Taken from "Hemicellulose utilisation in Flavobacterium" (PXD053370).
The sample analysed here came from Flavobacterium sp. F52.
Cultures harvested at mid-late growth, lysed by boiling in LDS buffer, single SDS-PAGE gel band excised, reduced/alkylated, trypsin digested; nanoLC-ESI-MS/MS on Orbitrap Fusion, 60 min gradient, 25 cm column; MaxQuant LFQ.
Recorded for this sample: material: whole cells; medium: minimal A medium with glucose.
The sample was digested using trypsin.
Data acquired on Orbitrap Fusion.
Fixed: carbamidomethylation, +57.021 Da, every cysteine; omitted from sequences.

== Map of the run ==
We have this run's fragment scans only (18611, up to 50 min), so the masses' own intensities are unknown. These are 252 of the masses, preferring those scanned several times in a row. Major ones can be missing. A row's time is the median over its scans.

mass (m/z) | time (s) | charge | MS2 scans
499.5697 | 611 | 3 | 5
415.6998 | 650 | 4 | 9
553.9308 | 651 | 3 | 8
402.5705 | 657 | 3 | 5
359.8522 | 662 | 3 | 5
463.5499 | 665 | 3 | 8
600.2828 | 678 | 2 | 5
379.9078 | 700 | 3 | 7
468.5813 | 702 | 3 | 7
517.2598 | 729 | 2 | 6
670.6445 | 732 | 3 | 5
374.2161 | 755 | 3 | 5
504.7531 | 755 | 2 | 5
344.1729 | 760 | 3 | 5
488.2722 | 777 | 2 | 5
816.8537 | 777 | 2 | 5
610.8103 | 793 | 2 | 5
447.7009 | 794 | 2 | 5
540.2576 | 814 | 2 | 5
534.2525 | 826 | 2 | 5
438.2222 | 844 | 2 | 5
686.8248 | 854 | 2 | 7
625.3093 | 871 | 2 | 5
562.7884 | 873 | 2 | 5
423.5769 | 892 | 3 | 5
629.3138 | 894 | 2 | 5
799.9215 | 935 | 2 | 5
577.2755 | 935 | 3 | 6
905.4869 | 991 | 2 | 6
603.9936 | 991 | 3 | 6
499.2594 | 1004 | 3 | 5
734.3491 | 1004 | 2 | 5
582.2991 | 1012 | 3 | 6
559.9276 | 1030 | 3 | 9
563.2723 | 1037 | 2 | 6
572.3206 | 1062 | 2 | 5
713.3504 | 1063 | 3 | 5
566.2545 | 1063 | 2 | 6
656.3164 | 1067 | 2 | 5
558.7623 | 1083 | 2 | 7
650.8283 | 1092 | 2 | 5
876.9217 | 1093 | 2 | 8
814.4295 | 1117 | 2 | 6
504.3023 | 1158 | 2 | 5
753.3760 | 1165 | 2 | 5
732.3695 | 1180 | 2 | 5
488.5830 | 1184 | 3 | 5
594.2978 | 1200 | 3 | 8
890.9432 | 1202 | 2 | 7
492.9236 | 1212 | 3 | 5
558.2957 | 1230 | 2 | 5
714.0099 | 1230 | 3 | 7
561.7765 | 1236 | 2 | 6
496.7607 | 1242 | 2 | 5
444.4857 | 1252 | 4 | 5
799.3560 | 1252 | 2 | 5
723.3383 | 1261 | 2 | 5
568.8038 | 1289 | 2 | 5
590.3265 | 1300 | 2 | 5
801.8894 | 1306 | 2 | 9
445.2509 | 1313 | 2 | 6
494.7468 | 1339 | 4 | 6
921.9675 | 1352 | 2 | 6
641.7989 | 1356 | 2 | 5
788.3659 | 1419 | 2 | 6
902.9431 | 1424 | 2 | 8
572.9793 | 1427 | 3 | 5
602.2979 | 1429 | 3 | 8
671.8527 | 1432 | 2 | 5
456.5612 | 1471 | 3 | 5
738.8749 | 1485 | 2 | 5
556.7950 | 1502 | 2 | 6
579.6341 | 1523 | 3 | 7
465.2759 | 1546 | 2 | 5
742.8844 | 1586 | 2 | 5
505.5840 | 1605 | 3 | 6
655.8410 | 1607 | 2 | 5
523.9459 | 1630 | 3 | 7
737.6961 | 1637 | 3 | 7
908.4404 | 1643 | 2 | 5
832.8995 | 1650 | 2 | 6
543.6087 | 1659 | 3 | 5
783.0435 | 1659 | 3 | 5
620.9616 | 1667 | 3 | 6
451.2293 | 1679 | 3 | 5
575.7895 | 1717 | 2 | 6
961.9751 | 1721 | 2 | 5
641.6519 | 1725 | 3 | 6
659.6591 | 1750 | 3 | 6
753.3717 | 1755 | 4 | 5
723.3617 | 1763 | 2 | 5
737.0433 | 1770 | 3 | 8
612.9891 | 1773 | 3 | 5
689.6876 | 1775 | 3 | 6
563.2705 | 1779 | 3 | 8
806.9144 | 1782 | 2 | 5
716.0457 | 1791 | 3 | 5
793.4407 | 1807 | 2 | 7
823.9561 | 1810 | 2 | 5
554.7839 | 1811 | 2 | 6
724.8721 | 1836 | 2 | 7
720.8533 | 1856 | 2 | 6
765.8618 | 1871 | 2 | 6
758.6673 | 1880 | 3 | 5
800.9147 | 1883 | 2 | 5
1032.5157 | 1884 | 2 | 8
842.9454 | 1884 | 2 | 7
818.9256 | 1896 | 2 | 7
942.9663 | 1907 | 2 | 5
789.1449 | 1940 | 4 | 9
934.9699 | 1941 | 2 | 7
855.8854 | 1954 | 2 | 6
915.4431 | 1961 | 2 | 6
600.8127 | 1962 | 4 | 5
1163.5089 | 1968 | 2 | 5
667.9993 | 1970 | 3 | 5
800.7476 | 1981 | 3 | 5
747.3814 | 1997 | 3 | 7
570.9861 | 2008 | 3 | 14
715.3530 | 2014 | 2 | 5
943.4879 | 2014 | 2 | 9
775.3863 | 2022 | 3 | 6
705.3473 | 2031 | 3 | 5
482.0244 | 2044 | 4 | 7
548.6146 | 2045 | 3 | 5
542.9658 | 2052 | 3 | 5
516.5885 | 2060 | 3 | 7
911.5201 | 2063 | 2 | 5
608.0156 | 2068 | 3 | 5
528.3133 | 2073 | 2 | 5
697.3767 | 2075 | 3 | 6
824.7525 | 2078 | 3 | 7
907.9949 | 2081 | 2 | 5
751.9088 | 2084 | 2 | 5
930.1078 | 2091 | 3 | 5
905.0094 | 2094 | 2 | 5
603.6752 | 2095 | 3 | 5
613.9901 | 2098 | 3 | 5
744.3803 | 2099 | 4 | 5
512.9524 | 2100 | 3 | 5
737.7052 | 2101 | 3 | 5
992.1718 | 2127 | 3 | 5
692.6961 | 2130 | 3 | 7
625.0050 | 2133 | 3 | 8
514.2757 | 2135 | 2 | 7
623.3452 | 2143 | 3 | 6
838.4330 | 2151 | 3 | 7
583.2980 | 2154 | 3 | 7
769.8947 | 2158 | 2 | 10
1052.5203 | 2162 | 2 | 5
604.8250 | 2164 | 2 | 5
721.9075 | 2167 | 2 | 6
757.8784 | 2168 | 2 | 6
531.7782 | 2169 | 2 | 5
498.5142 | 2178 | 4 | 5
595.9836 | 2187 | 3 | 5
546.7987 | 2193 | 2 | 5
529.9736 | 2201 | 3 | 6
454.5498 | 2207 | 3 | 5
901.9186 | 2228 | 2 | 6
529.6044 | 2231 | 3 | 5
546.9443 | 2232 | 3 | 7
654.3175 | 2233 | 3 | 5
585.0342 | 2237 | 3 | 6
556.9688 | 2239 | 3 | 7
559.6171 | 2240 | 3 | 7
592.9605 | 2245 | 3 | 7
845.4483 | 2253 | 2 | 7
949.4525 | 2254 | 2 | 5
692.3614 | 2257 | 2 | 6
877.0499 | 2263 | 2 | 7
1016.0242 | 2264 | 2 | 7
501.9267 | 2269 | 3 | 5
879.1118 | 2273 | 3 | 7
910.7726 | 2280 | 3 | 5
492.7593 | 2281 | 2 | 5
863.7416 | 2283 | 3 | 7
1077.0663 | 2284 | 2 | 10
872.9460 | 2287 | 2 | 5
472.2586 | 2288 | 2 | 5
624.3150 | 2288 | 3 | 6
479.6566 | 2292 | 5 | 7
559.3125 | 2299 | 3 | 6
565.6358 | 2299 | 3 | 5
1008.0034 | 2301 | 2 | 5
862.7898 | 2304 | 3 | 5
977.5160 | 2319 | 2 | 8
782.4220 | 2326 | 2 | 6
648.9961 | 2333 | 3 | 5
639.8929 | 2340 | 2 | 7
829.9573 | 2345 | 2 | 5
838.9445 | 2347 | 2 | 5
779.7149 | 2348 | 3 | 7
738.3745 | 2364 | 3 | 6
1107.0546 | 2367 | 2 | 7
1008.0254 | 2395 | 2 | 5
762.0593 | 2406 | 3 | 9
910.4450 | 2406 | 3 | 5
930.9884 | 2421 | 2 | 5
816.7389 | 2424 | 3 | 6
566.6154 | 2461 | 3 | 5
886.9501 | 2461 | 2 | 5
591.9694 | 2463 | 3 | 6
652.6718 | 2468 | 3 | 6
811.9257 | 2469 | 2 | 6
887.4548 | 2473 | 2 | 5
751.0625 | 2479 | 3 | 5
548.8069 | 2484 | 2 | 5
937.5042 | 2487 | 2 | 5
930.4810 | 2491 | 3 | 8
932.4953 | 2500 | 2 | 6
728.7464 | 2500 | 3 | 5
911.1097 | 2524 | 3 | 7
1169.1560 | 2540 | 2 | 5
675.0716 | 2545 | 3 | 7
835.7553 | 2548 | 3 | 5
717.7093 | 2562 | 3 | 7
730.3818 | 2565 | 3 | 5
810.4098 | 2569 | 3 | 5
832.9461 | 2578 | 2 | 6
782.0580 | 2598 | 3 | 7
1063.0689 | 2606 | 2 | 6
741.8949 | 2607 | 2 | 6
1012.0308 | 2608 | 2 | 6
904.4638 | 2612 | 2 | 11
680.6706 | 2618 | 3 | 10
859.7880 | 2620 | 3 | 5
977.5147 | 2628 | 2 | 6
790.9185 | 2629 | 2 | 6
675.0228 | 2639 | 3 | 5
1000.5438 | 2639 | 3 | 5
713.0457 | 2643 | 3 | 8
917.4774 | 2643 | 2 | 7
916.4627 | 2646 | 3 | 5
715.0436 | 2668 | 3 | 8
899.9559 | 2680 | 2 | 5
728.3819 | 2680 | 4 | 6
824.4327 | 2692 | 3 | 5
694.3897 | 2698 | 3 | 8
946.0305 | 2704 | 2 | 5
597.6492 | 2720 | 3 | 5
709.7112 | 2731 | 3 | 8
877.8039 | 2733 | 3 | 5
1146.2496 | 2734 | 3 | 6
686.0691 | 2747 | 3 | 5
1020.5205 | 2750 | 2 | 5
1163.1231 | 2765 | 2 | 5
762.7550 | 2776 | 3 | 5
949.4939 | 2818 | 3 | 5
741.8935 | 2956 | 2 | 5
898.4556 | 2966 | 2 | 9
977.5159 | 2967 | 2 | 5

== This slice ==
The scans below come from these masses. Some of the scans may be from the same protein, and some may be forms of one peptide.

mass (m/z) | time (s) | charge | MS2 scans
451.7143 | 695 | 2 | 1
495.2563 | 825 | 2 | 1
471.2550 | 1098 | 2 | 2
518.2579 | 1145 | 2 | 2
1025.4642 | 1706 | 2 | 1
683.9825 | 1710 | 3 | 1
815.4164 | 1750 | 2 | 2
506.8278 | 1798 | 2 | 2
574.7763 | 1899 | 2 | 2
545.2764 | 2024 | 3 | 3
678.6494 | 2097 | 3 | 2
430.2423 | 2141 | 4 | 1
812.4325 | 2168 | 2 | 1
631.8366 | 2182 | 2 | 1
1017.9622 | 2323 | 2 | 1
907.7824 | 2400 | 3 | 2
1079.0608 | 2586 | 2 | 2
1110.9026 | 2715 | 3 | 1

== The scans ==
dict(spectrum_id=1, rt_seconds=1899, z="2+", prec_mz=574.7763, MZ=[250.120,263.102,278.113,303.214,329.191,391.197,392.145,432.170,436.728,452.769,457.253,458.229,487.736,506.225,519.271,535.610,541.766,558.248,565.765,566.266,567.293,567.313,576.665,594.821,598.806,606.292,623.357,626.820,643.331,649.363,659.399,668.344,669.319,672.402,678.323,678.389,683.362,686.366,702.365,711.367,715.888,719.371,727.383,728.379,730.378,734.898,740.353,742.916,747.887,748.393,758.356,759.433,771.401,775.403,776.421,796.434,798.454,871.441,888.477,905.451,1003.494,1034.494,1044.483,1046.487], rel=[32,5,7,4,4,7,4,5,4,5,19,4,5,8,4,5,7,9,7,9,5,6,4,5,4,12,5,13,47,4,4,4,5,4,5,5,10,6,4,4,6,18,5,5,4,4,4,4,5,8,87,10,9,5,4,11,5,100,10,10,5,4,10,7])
Possible identities:
1. NYLDWGAGPR | highly likely, 85%
2. NYIDWGAGPR | less likely, 15%
From: ATPase RavA (ravA_2, A0AAC9CY01, Flavobacterium anhuiense)
Fragment assignments for the first candidate: y3+ at 329.191; y5+ at 457.253; y6+ at 643.331; y7+ at 758.356; y8+ at 871.441; b2+ at 278.113; b3+ at 391.197; b4+ at 506.225; y7-H2O+ at 740.353; a2+ at 250.120; precursor-NH3++ at 566.266

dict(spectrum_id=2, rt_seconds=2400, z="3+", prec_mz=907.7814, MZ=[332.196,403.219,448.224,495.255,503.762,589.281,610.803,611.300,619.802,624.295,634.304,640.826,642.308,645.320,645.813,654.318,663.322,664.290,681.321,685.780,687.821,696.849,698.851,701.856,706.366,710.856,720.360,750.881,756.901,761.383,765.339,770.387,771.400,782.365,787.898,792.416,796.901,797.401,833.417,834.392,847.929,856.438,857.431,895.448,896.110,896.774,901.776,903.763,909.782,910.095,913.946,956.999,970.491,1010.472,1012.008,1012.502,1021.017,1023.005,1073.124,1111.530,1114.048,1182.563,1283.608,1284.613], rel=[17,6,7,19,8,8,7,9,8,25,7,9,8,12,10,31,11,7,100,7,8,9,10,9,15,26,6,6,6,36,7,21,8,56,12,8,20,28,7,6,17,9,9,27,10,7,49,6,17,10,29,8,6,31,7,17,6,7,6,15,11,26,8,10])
Possible identities:
1. KLTGGSFTVDMTSLTATDLTGEYQGK | almost certain, 99%
Fragment assignments: y3+ at 332.196; y4+ at 495.255; y5+ at 624.295; y6+ at 681.321; y7+ at 782.365; y8+ at 895.448; y8++ at 448.224; y9+ at 1010.472; y10+ at 1111.530; y11+ at 1182.563; y12+ at 1283.608; y12++ at 642.308; y13++ at 698.851; b8+ at 792.416; b10++ at 503.762; b12++ at 619.802; b13++ at 663.322; b15++ at 770.387; b17++ at 856.438; b18++ at 913.946; b19++ at 970.491; b20++ at 1021.017; b22++ at 1114.048; y6-NH3+ at 664.290; y7-NH3+ at 765.339; b12-H2O++ at 610.803; b12-NH3++ at 611.300; b13-H2O++ at 654.318; b14-H2O++ at 710.856; b15-H2O++ at 761.383; b16-H2O++ at 796.901; b16-NH3++ at 797.401; b17-NH3++ at 847.929; b20-H2O++ at 1012.008; b20-NH3++ at 1012.502; precursor-H2O+++ at 901.776; internal TSLT at 403.219; y12+ 13C at 1284.613

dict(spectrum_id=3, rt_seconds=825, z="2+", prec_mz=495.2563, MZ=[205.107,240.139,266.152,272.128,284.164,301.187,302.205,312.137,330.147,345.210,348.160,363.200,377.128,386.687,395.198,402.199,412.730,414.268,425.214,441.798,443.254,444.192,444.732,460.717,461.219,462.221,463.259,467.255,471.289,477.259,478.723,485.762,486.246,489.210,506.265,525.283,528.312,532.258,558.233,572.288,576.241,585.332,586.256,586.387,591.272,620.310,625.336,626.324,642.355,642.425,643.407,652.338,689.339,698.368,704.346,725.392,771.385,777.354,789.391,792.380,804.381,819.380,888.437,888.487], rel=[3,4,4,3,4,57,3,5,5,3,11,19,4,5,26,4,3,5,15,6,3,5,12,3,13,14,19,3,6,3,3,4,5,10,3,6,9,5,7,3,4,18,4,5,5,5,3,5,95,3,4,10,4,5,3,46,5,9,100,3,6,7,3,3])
Possible identities:
1. TVM(+15.99)GGGGLPGK | almost certain, 99%
From: DNA gyrase subunit B (gyrB_2, A0A1G5EI37, Flavobacterium anhuiense)
Fragment assignments: y3+ at 301.187; y4+ at 414.268; y5+ at 471.289; y6+ at 528.312; y7+ at 585.332; y8+ at 642.355; y9+ at 789.391; y9++ at 395.198; y10++ at 444.732; b3+ at 348.160; b7+ at 576.241; y3-NH3+ at 284.164; y8-NH3+ at 625.336; y9-CH4SO+ at 725.392; y9-CH4SO++ at 363.200; y9-NH3++ at 386.687; b3-H2O+ at 330.147; b5-H2O+ at 444.192; b7-H2O+ at 558.233; precursor-CH4SO++ at 463.259; precursor-H2O++ at 486.246

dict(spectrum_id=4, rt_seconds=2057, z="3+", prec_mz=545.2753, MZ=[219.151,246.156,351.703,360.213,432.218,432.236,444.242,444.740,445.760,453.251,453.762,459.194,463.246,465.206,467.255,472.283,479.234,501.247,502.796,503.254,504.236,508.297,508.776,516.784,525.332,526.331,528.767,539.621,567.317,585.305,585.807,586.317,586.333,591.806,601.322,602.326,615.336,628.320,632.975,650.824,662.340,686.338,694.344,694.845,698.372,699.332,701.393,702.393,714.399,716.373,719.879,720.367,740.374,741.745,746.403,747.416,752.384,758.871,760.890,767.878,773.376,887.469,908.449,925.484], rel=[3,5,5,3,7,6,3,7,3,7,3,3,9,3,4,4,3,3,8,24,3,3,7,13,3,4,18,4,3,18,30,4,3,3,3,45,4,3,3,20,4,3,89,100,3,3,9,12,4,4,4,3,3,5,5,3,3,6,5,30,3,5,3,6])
Possible identities:
1. VFSMLMGDEVPPRR | almost certain, 99%
From: DNA gyrase subunit B (gyrB_2, A0A1G5EI37, Flavobacterium anhuiense)
Fragment assignments: y8+ at 925.484; y8++ at 463.246; y9++ at 528.767; y10++ at 585.305; y11++ at 650.824; y12++ at 694.344; y13++ at 767.878; y4-NH3+ at 508.297; y8-NH3+ at 908.449; y13-H2O++ at 758.871; a2+ at 219.151; internal FSML at 479.234; y12++ 13C at 694.845

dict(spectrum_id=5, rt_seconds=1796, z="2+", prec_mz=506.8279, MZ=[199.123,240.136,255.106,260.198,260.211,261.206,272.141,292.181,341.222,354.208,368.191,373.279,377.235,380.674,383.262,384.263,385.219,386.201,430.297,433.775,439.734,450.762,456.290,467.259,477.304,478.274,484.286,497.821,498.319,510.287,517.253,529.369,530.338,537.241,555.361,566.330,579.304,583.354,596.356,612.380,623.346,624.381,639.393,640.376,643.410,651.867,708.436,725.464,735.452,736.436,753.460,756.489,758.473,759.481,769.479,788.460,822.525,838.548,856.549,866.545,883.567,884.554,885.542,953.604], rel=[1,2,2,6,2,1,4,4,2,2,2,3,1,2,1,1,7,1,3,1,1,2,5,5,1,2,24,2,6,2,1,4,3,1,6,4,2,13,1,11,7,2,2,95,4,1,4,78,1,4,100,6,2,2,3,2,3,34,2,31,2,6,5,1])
Possible identities:
1. RDLVVGLLK | almost certain, 99%
Fragment assignments: y2+ at 260.198; y3+ at 373.279; y4+ at 430.297; y5+ at 529.369; y8+ at 856.549; b3+ at 385.219; b4+ at 484.286; b5+ at 583.354; b5++ at 292.181; b6+ at 640.376; b7+ at 753.460; b7++ at 377.235; b8+ at 866.545; b8++ at 433.775; b2-NH3+ at 255.106; b3-NH3+ at 368.191; b4-NH3+ at 467.259; b5-NH3+ at 566.330; b6-NH3+ at 623.346; b7-H2O+ at 735.452; b7-NH3+ at 736.436; a4+ at 456.290; a5+ at 555.361; a6+ at 612.380; a7+ at 725.464; a8+ at 838.548; precursor-H2O++ at 497.821; precursor-NH3++ at 498.319; internal VGLL at 383.262

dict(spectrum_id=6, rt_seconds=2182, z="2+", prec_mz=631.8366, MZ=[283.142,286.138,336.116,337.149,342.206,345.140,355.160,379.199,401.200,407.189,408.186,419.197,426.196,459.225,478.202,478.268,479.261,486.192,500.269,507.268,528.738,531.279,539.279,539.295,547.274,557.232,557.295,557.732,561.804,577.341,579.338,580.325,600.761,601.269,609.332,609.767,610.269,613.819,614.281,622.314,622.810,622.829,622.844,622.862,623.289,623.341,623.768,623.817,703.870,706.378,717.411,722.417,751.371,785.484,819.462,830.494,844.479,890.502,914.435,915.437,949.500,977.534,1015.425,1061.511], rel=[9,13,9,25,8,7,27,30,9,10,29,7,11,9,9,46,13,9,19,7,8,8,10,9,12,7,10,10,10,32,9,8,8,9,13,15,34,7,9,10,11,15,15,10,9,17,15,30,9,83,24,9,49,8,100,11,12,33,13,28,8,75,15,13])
Possible identities:
1. EGVSALEVVMTK | almost certain, 99%
From: DNA gyrase subunit B (gyrB_2, A0A1G5EI37, Flavobacterium anhuiense)
Fragment assignments: y3+ at 379.199; y4+ at 478.268; y5+ at 577.341; y6+ at 706.378; y7+ at 819.462; y8+ at 890.502; y9+ at 977.534; b3+ at 286.138; b6+ at 557.295; b4-H2O+ at 355.160; b5-H2O+ at 426.196; b6-H2O+ at 539.279; precursor-H2O++ at 622.829; internal SALE at 401.200; internal EVVM at 459.225

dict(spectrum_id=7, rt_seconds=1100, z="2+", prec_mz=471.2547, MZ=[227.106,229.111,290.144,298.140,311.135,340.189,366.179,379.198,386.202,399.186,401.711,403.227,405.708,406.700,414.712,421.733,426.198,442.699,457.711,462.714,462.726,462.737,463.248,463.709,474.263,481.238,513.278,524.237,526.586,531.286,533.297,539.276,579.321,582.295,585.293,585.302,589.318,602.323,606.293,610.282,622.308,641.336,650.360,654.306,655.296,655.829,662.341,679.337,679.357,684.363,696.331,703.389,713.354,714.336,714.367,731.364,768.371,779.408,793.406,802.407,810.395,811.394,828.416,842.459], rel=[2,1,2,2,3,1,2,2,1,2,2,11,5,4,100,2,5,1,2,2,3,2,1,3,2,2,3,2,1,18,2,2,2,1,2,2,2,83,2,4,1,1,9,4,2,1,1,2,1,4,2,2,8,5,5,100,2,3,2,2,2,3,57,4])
Possible identities:
1. LPEAQLDR | almost certain, 99%
From: ATPase RavA (ravA_2, A0AAC9CY01, Flavobacterium anhuiense)
Fragment assignments: y2+ at 290.144; y3+ at 403.227; y4+ at 531.286; y5+ at 602.323; y6+ at 731.364; y7+ at 828.416; y7++ at 414.712; b3+ at 340.189; b5+ at 539.276; y3-NH3+ at 386.202; y4-H2O+ at 513.278; y5-NH3+ at 585.293; y6-H2O+ at 713.354; y6-NH3+ at 714.336; y7-NH3+ at 811.394; y7-H2O++ at 405.708; precursor-NH3++ at 462.737; internal PEA at 298.140; internal PEAQ at 426.198; internal PEAQLD at 654.306

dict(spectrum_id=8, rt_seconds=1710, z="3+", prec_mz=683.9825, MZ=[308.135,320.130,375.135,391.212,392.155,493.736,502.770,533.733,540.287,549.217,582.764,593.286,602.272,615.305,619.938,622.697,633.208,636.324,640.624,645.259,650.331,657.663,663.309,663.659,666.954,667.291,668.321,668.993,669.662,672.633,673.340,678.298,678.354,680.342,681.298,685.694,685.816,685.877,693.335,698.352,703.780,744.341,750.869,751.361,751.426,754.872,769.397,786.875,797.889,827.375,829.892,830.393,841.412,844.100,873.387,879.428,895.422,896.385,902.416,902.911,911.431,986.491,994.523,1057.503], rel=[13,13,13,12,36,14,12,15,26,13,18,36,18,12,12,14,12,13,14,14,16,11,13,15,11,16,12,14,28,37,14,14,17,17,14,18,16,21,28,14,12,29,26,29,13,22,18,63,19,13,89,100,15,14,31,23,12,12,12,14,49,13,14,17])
Possible identities:
1. NNYSADSIQALEGM(+15.99)EHVR | almost certain, 99%
From: DNA gyrase subunit B (gyrB_2, A0A1G5EI37, Flavobacterium anhuiense)
Fragment assignments: y4+ at 540.287; y6+ at 744.341; y7+ at 873.387; y8+ at 986.491; y8++ at 493.736; y9+ at 1057.503; y10++ at 593.286; y12++ at 693.335; y13++ at 750.869; y15++ at 829.892; y16++ at 911.431; b3+ at 392.155; y6-CH4SO+ at 680.342; y15-CH4SO++ at 797.889; y16-CH4SO++ at 879.428; y16-H2O++ at 902.416; y16-NH3++ at 902.911; b3-NH3+ at 375.135; precursor-NH3+++ at 678.298; y15++ 13C at 830.393

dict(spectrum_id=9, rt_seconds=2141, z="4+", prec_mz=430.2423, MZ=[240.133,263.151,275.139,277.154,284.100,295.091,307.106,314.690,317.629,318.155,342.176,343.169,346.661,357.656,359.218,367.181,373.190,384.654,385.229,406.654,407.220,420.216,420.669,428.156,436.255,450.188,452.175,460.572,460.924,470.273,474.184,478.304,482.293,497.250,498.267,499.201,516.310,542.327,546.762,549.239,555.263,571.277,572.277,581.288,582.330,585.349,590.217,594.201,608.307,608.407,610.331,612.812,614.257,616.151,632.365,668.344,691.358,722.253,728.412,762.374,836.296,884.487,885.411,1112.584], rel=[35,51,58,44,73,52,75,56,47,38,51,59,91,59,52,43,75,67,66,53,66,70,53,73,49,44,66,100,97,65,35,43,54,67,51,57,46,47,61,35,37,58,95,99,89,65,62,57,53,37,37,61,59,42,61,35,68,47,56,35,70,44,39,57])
Possible identities:
1. LLIHEDIYDKFIAK | about even, 60%
Fragment assignments: y4+ at 478.304; y7+ at 884.487; b9+ at 1112.584; y10-NH3++ at 612.812

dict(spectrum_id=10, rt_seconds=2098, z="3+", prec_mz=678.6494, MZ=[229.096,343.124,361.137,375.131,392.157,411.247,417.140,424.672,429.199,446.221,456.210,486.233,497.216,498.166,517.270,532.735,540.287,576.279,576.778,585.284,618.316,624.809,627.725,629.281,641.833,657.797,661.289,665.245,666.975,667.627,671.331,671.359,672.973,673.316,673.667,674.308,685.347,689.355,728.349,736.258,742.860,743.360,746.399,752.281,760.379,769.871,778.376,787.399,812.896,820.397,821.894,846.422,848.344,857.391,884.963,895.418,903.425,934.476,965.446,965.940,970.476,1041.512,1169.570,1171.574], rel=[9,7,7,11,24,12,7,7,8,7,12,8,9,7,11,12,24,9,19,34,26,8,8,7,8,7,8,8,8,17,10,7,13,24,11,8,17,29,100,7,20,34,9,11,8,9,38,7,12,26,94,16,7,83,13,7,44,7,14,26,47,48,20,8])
Compared with scan 8, the neutral mass is about 16.00 Da lighter. The peaks in common include that scan's b3+ and y4+. Moved by the same mass, divided by the ion's charge: that scan's y6+ to 728.349, y7+ to 857.391, y8+ to 970.476, y9+ to 1041.512, y10++ to 585.284.
Possible identities:
1. NNYSADSIQALEGMEHVR | almost certain, 99%
From: DNA gyrase subunit B (gyrB_2, A0A1G5EI37, Flavobacterium anhuiense)
Fragment assignments: y3+ at 411.247; y4+ at 540.287; y5+ at 671.331; y6+ at 728.349; y7+ at 857.391; y7++ at 429.199; y8+ at 970.476; y9+ at 1041.512; y10+ at 1169.570; y10++ at 585.284; y11++ at 641.833; y12++ at 685.347; y13++ at 742.860; y14++ at 778.376; y15++ at 821.894; y16++ at 903.425; b3+ at 392.157; b6+ at 665.245; b7+ at 752.281; y10-H2O++ at 576.279; y10-NH3++ at 576.778; y14-NH3++ at 769.871; y15-H2O++ at 812.896; b3-NH3+ at 375.131; b8-NH3+ at 848.344; precursor-NH3+++ at 672.973; internal SADS at 361.137; internal MEHV at 497.216; y13++ 13C at 743.360

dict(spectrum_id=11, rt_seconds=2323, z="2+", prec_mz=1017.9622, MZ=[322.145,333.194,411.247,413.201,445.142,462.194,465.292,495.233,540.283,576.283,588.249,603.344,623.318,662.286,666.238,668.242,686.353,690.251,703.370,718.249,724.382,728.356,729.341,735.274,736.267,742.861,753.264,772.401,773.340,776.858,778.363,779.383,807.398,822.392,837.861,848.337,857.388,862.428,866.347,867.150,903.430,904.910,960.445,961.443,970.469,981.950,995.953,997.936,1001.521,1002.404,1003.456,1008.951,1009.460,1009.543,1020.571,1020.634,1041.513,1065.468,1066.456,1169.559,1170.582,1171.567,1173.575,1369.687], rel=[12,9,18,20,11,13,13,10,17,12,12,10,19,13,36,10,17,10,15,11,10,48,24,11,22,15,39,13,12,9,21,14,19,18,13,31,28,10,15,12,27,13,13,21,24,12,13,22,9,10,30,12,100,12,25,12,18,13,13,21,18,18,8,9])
Compared with scan 10, this peptide measures about 0.98 Da heavier. Shared peaks include that scan's y4+, y6+, y7+, y8+, y9+, y10+, y13++ and y16++. Moved by the same mass: scan 10's b6+ to 666.238, b7+ to 753.264.
Possible identities:
1. N(+0.98)NYSADSIQALEGMEHVR | highly likely, 90%
2. NN(+0.98)YSADSIQALEGMEHVR | less likely, 10%
From: DNA gyrase subunit B (gyrB_2, A0A1G5EI37, Flavobacterium anhuiense)
Fragment assignments for the first candidate: y3+ at 411.247; y4+ at 540.283; y6+ at 728.356; y7+ at 857.388; y8+ at 970.469; y9+ at 1041.513; y10+ at 1169.559; y12+ at 1369.687; y13++ at 742.861; y16++ at 903.430; y17++ at 960.445; b6+ at 666.238; b7+ at 753.264; b8+ at 866.347; b10+ at 1065.468; y10-H2O++ at 576.283; b8-H2O+ at 848.337; precursor-H2O++ at 1008.951; precursor-NH3++ at 1009.460

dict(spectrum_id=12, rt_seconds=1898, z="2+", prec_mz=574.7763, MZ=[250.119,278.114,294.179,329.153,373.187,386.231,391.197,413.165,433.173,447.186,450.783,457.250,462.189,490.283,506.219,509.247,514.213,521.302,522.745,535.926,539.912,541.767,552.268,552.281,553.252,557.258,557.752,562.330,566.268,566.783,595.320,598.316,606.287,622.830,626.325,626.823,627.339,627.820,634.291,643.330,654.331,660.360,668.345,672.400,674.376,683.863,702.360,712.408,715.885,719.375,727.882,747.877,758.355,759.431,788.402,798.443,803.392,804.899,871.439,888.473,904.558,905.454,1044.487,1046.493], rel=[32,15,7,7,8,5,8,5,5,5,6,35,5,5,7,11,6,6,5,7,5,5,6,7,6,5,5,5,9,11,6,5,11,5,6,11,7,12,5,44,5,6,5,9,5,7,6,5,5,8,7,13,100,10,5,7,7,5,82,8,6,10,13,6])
Same precursor as scan 1 and at about the same time. Recurring here: that scan's b2+, b3+, b4+, y5+, y6+, y7+ and y8+.
Possible identities:
1. NYLDWGAGPR | more likely than not, 75%
2. NYIDWGAGPR | less likely, 10%
From: ATPase RavA (ravA_2, A0AAC9CY01, Flavobacterium anhuiense)
Fragment assignments for the first candidate: y5+ at 457.250; y6+ at 643.330; y7+ at 758.355; y8+ at 871.439; b2+ at 278.114; b3+ at 391.197; b4+ at 506.219; y9-NH3++ at 509.247; b3-H2O+ at 373.187; a2+ at 250.119; precursor-NH3++ at 566.268

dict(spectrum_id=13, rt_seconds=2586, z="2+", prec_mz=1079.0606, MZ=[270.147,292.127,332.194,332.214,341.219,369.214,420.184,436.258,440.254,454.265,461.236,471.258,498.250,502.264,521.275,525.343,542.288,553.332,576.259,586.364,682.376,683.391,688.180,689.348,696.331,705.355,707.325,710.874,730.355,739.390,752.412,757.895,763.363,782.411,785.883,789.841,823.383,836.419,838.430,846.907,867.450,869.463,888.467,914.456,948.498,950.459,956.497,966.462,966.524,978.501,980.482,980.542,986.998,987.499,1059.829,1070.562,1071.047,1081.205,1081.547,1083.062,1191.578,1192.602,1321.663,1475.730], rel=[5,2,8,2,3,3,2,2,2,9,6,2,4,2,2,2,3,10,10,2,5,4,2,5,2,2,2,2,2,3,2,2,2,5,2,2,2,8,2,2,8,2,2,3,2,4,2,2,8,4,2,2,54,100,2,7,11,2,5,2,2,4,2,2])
Possible identities:
1. AIPTAVEGQVLQNFLDENAK | almost certain, 99%
From: Uncharacterized protein (BB050_03807, A0AAC9D2Q5, Flavobacterium anhuiense)
Fragment assignments: y3+ at 332.194; y4+ at 461.236; y5+ at 576.259; y6+ at 689.348; y7+ at 836.419; y8+ at 950.459; y10+ at 1191.578; y13+ at 1475.730; y18++ at 986.998; b5+ at 454.265; b6+ at 553.332; b7+ at 682.376; b8+ at 739.390; b9+ at 867.450; b10+ at 966.524; y18-NH3++ at 978.501; b5-H2O+ at 436.258; b10-H2O+ at 948.498; precursor-NH3++ at 1070.562; internal QVL at 341.219; internal PTAV at 369.214; y18++ 13C at 987.499

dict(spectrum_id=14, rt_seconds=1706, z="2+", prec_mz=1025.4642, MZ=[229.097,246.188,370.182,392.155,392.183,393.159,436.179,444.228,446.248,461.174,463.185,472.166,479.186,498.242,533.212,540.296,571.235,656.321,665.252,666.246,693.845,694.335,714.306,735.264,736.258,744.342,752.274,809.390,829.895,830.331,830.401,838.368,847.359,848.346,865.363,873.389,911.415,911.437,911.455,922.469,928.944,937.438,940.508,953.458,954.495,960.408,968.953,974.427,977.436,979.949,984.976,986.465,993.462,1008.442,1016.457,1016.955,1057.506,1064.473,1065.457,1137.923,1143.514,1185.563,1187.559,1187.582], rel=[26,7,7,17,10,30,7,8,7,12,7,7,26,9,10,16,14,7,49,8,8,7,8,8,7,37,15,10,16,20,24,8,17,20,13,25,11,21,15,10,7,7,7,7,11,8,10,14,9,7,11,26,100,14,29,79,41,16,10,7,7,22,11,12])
Same neutral mass as scan 8, in a different charge state and at about the same time. The peaks in common include that scan's b3+, y4+, y6+, y7+, y9+, y15++ and y16++.
Possible identities:
1. NNYSADSIQALEGM(+15.99)EHVR | almost certain, 99%
From: DNA gyrase subunit B (gyrB_2, A0A1G5EI37, Flavobacterium anhuiense)
Fragment assignments: y4+ at 540.296; y6+ at 744.342; y7+ at 873.389; y8+ at 986.465; y9+ at 1057.506; y10+ at 1185.563; y15++ at 829.895; y16++ at 911.415; b2+ at 229.097; b3+ at 392.155; b4+ at 479.186; b6+ at 665.252; b7+ at 752.274; b8+ at 865.363; b10+ at 1064.473; y7-CH4SO+ at 809.390; y8-CH4SO+ at 922.469; b4-H2O+ at 461.174; b7-NH3+ at 735.264; b8-H2O+ at 847.359; b8-NH3+ at 848.346; precursor-CH4SO++ at 993.462; precursor-H2O++ at 1016.457; precursor-NH3++ at 1016.955; internal NYSA at 436.179; y15++ 13C at 830.401

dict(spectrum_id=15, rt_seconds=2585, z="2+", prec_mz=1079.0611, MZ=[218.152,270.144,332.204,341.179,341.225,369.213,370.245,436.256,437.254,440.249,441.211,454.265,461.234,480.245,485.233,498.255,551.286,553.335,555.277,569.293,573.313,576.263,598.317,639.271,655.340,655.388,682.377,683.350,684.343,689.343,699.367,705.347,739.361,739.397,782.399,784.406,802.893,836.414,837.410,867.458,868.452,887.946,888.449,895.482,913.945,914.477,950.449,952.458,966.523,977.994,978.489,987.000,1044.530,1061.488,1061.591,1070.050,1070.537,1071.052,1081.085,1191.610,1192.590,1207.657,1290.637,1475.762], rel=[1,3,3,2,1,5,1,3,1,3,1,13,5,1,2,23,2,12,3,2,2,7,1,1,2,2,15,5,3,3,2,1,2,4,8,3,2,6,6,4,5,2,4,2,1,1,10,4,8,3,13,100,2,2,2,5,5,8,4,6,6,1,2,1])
Same precursor as scan 13 and at about the same time. Shared peaks include that scan's b9+, b10+, y4+, y5+, y6+, y7+, y8+ and y18++.
Possible identities:
1. AIPTAVEGQVLQNFLDENAK | almost certain, 99%
From: Uncharacterized protein (BB050_03807, A0AAC9D2Q5, Flavobacterium anhuiense)
Fragment assignments: y2+ at 218.152; y4+ at 461.234; y5+ at 576.263; y6+ at 689.343; y7+ at 836.414; y8+ at 950.449; y10+ at 1191.610; y13+ at 1475.762; y14++ at 802.893; y16++ at 887.946; y18++ at 987.000; b5+ at 454.265; b6+ at 553.335; b7+ at 682.377; b8+ at 739.397; b9+ at 867.458; b10+ at 966.523; b12+ at 1207.657; y9-NH3+ at 1061.488; y18-H2O++ at 977.994; y18-NH3++ at 978.489; b5-H2O+ at 436.256; b11-H2O+ at 1061.591; precursor-H2O++ at 1070.050; precursor-NH3++ at 1070.537; internal PTA at 270.144; internal PTAV at 369.213; internal PTAVE at 498.255; internal PTAVEG at 555.277; y7+ 13C at 837.410; y16++ 13C at 888.449

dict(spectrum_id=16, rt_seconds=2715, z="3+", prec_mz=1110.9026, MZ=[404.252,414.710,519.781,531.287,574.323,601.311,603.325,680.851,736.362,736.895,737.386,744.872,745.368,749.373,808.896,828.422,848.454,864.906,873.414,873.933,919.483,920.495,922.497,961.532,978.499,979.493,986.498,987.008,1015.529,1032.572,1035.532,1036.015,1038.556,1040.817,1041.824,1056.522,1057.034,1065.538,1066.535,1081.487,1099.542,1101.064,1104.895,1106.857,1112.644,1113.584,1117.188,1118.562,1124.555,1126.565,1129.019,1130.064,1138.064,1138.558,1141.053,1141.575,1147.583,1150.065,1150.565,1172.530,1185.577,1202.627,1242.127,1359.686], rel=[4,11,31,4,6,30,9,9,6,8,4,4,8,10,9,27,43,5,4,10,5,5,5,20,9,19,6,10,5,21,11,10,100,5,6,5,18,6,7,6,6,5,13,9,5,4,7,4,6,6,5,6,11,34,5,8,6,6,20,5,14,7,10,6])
Against scan 7, the neutral mass is about 2389.19 Da heavier. Recurring here: that scan's y4+, y7+ and y7++.
Possible identities:
1. LDLPYFVLATQNPIEQEGTYPLPEAQLDR | almost certain, 99%
From: ATPase RavA (ravA_2, A0AAC9CY01, Flavobacterium anhuiense)
Fragment assignments: y4+ at 531.287; y7+ at 828.422; y7++ at 414.710; y9+ at 1038.556; y9++ at 519.781; y10++ at 601.311; y12+ at 1359.686; y13++ at 744.872; y14++ at 808.896; y15++ at 873.414; y17++ at 978.499; y19++ at 1099.542; y20++ at 1150.065; y21++ at 1185.577; y22++ at 1242.127; b6+ at 749.373; b7+ at 848.454; b8+ at 961.532; b9+ at 1032.572; y13-NH3++ at 736.362; y15-NH3++ at 864.906; y20-H2O++ at 1141.053; precursor-H2O+++ at 1104.895

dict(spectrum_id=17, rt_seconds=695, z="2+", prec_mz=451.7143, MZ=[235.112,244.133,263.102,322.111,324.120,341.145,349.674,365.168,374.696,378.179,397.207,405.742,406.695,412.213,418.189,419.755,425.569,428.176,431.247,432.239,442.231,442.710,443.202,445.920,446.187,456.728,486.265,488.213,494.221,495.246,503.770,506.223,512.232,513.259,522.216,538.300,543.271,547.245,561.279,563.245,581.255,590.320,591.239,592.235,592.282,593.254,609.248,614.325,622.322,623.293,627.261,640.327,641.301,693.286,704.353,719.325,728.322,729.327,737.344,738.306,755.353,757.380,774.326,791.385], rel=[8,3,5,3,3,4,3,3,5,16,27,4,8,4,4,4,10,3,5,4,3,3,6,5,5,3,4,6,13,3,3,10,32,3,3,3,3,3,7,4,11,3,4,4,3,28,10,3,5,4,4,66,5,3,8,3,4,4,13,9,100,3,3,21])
Possible identities:
1. FDKDSYK | almost certain, 99%
From: DNA gyrase subunit B (gyrB_2, A0A1G5EI37, Flavobacterium anhuiense)
Fragment assignments: y3+ at 397.207; y4+ at 512.232; y5+ at 640.327; y6+ at 755.353; y6++ at 378.179; b2+ at 263.102; b4+ at 506.223; b5+ at 593.254; y4-H2O+ at 494.221; y5-H2O+ at 622.322; y6-H2O+ at 737.344; b4-H2O+ at 488.213; b6-H2O+ at 738.306; precursor-H2O++ at 442.710; precursor-NH3++ at 443.202; internal DKDS at 446.187

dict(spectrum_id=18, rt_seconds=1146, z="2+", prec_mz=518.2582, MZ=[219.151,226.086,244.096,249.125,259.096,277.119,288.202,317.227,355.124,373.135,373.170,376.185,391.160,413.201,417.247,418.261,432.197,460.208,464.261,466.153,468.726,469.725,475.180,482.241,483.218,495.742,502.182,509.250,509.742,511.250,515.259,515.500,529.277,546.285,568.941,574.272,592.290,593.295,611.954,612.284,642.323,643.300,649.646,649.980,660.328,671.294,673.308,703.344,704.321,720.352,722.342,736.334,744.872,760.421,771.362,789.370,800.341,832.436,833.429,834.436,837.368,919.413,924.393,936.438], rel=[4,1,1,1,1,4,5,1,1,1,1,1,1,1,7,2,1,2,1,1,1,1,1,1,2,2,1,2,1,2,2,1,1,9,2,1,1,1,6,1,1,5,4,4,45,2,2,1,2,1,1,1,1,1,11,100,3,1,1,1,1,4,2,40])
Possible identities:
1. VFENEEIR | almost certain, 99%
From: DNA gyrase subunit B (gyrB_2, A0A1G5EI37, Flavobacterium anhuiense)
Fragment assignments: y2+ at 288.202; y3+ at 417.247; y4+ at 546.285; y5+ at 660.328; y6+ at 789.370; y7+ at 936.438; y7++ at 468.726; b3+ at 376.185; y5-H2O+ at 642.323; y5-NH3+ at 643.300; y6-H2O+ at 771.362; y7-NH3+ at 919.413; y7-NH3++ at 460.208; a2+ at 219.151; precursor-H2O++ at 509.250; precursor-NH3++ at 509.742; internal FE at 277.119; internal ENE-H2O at 355.124; internal ENE at 373.135; internal FEN at 391.160

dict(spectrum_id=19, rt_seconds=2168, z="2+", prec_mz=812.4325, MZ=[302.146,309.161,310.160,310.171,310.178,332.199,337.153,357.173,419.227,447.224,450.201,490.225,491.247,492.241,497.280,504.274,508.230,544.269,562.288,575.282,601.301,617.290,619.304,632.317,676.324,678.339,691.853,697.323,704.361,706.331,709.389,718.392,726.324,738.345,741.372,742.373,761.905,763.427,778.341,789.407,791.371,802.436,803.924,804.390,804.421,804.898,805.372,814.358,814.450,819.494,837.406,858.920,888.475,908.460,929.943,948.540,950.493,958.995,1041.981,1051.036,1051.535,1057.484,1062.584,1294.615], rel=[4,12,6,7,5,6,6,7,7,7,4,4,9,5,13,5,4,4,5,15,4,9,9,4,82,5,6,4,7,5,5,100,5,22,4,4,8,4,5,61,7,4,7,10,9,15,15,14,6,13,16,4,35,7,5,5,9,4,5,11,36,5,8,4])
Possible identities:
1. TTPYVNEPITVVYK | highly likely, 90%
Fragment assignments: y2+ at 310.178; y7+ at 819.494; y8+ at 948.540; y9+ at 1062.584; y13++ at 761.905; b5+ at 562.288; b6+ at 676.324; b7+ at 805.372; b5-H2O+ at 544.269; precursor-NH3++ at 803.924; precursor-NH3++ 13C at 804.421
Further peaks fit a co-eluting peptide: AFLDQYVIGQDQTK, charge 2, m/z 813.41; its peaks: b3+ at 332.199; b4+ at 447.224; y4+ at 491.247; b5+ at 575.282; y5+ at 619.304; b6+ at 738.345; y7+ at 789.407; y8+ at 888.475; b8+ at 950.493; y9+ at 1051.535

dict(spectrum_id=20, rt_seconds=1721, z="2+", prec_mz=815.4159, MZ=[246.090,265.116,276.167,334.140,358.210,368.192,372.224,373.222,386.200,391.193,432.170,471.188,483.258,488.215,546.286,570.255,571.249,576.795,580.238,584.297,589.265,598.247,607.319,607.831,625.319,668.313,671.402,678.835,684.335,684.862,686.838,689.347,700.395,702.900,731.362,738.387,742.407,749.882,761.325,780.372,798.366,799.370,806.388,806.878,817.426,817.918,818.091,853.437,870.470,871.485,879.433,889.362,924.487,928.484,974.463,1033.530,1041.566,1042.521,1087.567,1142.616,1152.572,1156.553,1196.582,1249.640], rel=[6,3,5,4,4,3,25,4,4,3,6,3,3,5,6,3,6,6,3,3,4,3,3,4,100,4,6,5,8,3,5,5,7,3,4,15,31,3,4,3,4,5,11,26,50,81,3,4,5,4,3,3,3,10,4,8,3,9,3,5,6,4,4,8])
Possible identities:
1. MNIETINNSIQPQK | almost certain, 99%
Fragment assignments: y3+ at 372.224; y6+ at 700.395; y8+ at 928.484; y9+ at 1041.566; y10+ at 1142.616; b2+ at 246.090; b4+ at 488.215; b5+ at 589.265; y4-NH3+ at 483.258; b4-NH3+ at 471.188; b5-H2O+ at 571.249; b6-H2O+ at 684.335; b7-NH3+ at 799.370

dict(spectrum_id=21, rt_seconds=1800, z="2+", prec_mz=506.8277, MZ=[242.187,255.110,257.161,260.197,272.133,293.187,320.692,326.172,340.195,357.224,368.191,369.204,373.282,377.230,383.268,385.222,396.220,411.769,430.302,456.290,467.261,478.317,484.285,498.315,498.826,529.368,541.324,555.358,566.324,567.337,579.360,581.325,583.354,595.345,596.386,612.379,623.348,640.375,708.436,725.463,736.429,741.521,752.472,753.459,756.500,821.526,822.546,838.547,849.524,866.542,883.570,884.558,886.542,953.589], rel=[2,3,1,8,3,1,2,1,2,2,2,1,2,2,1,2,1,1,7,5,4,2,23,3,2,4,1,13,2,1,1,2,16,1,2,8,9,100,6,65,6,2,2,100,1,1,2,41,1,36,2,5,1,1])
Same precursor as scan 5 and at about the same time. The peaks in common include that scan's b6+, b7+, b7++, b8+, y2+, y3+, y4+ and y5+.
Possible identities:
1. RDLVVGLLK | almost certain, 99%
Fragment assignments: y2+ at 260.197; y3+ at 373.282; y4+ at 430.302; y5+ at 529.368; y7+ at 741.521; b2+ at 272.133; b3+ at 385.222; b4+ at 484.285; b5+ at 583.354; b6+ at 640.375; b6++ at 320.692; b7+ at 753.459; b7++ at 377.230; b8+ at 866.542; y2-H2O+ at 242.187; y8-H2O+ at 838.547; b2-NH3+ at 255.110; b3-NH3+ at 368.191; b4-NH3+ at 467.261; b5-NH3+ at 566.324; b6-NH3+ at 623.348; b7-NH3+ at 736.429; b8-NH3+ at 849.524; a3+ at 357.224; a4+ at 456.290; a5+ at 555.358; a6+ at 612.379; a7+ at 725.463; precursor-NH3++ at 498.315

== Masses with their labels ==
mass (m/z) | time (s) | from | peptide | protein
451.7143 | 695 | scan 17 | FDKDSYK | DNA gyrase subunit B (A0A1G5EI37)
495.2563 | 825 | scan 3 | TVM(+15.99)GGGGLPGK | DNA gyrase subunit B (A0A1G5EI37)
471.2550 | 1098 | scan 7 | LPEAQLDR | ATPase RavA (A0AAC9CY01)
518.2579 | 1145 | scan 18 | VFENEEIR | DNA gyrase subunit B (A0A1G5EI37)
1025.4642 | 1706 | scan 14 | NNYSADSIQALEGM(+15.99)EHVR | DNA gyrase subunit B (A0A1G5EI37)
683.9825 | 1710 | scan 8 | NNYSADSIQALEGM(+15.99)EHVR | DNA gyrase subunit B (A0A1G5EI37)
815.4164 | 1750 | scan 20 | MNIETINNSIQPQK | -
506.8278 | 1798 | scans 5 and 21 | RDLVVGLLK | -
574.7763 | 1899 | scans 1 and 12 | NYLDWGAGPR | ATPase RavA (A0AAC9CY01)
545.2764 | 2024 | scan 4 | VFSMLMGDEVPPRR | DNA gyrase subunit B (A0A1G5EI37)
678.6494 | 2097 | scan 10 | NNYSADSIQALEGMEHVR | DNA gyrase subunit B (A0A1G5EI37)
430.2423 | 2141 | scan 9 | LLIHEDIYDKFIAK (uncertain) | -
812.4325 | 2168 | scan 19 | TTPYVNEPITVVYK | -
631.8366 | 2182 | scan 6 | EGVSALEVVMTK | DNA gyrase subunit B (A0A1G5EI37)
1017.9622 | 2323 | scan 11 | N(+0.98)NYSADSIQALEGMEHVR (site uncertain) | DNA gyrase subunit B (A0A1G5EI37)
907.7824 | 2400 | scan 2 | KLTGGSFTVDMTSLTATDLTGEYQGK | -
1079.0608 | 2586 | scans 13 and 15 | AIPTAVEGQVLQNFLDENAK | Uncharacterized protein (A0AAC9D2Q5)
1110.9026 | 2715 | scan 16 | LDLPYFVLATQNPIEQEGTYPLPEAQLDR | ATPase RavA (A0AAC9CY01)

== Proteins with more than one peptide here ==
- Scans 1, 7, 12 and 16: 3 peptides of ATPase RavA (ravA_2, A0AAC9CY01, Flavobacterium anhuiense). These scans cover residues 142-170 and 249-258 of its 317 residues.
- Scans 3, 4, 6, 8, 10, 11, 14, 17 and 18: 6 peptides of DNA gyrase subunit B (gyrB_2, A0A1G5EI37, Flavobacterium anhuiense). These scans cover residues 8-25, 90-101, 108-114, 406-416, 471-478 and 619-632 of its 646 residues.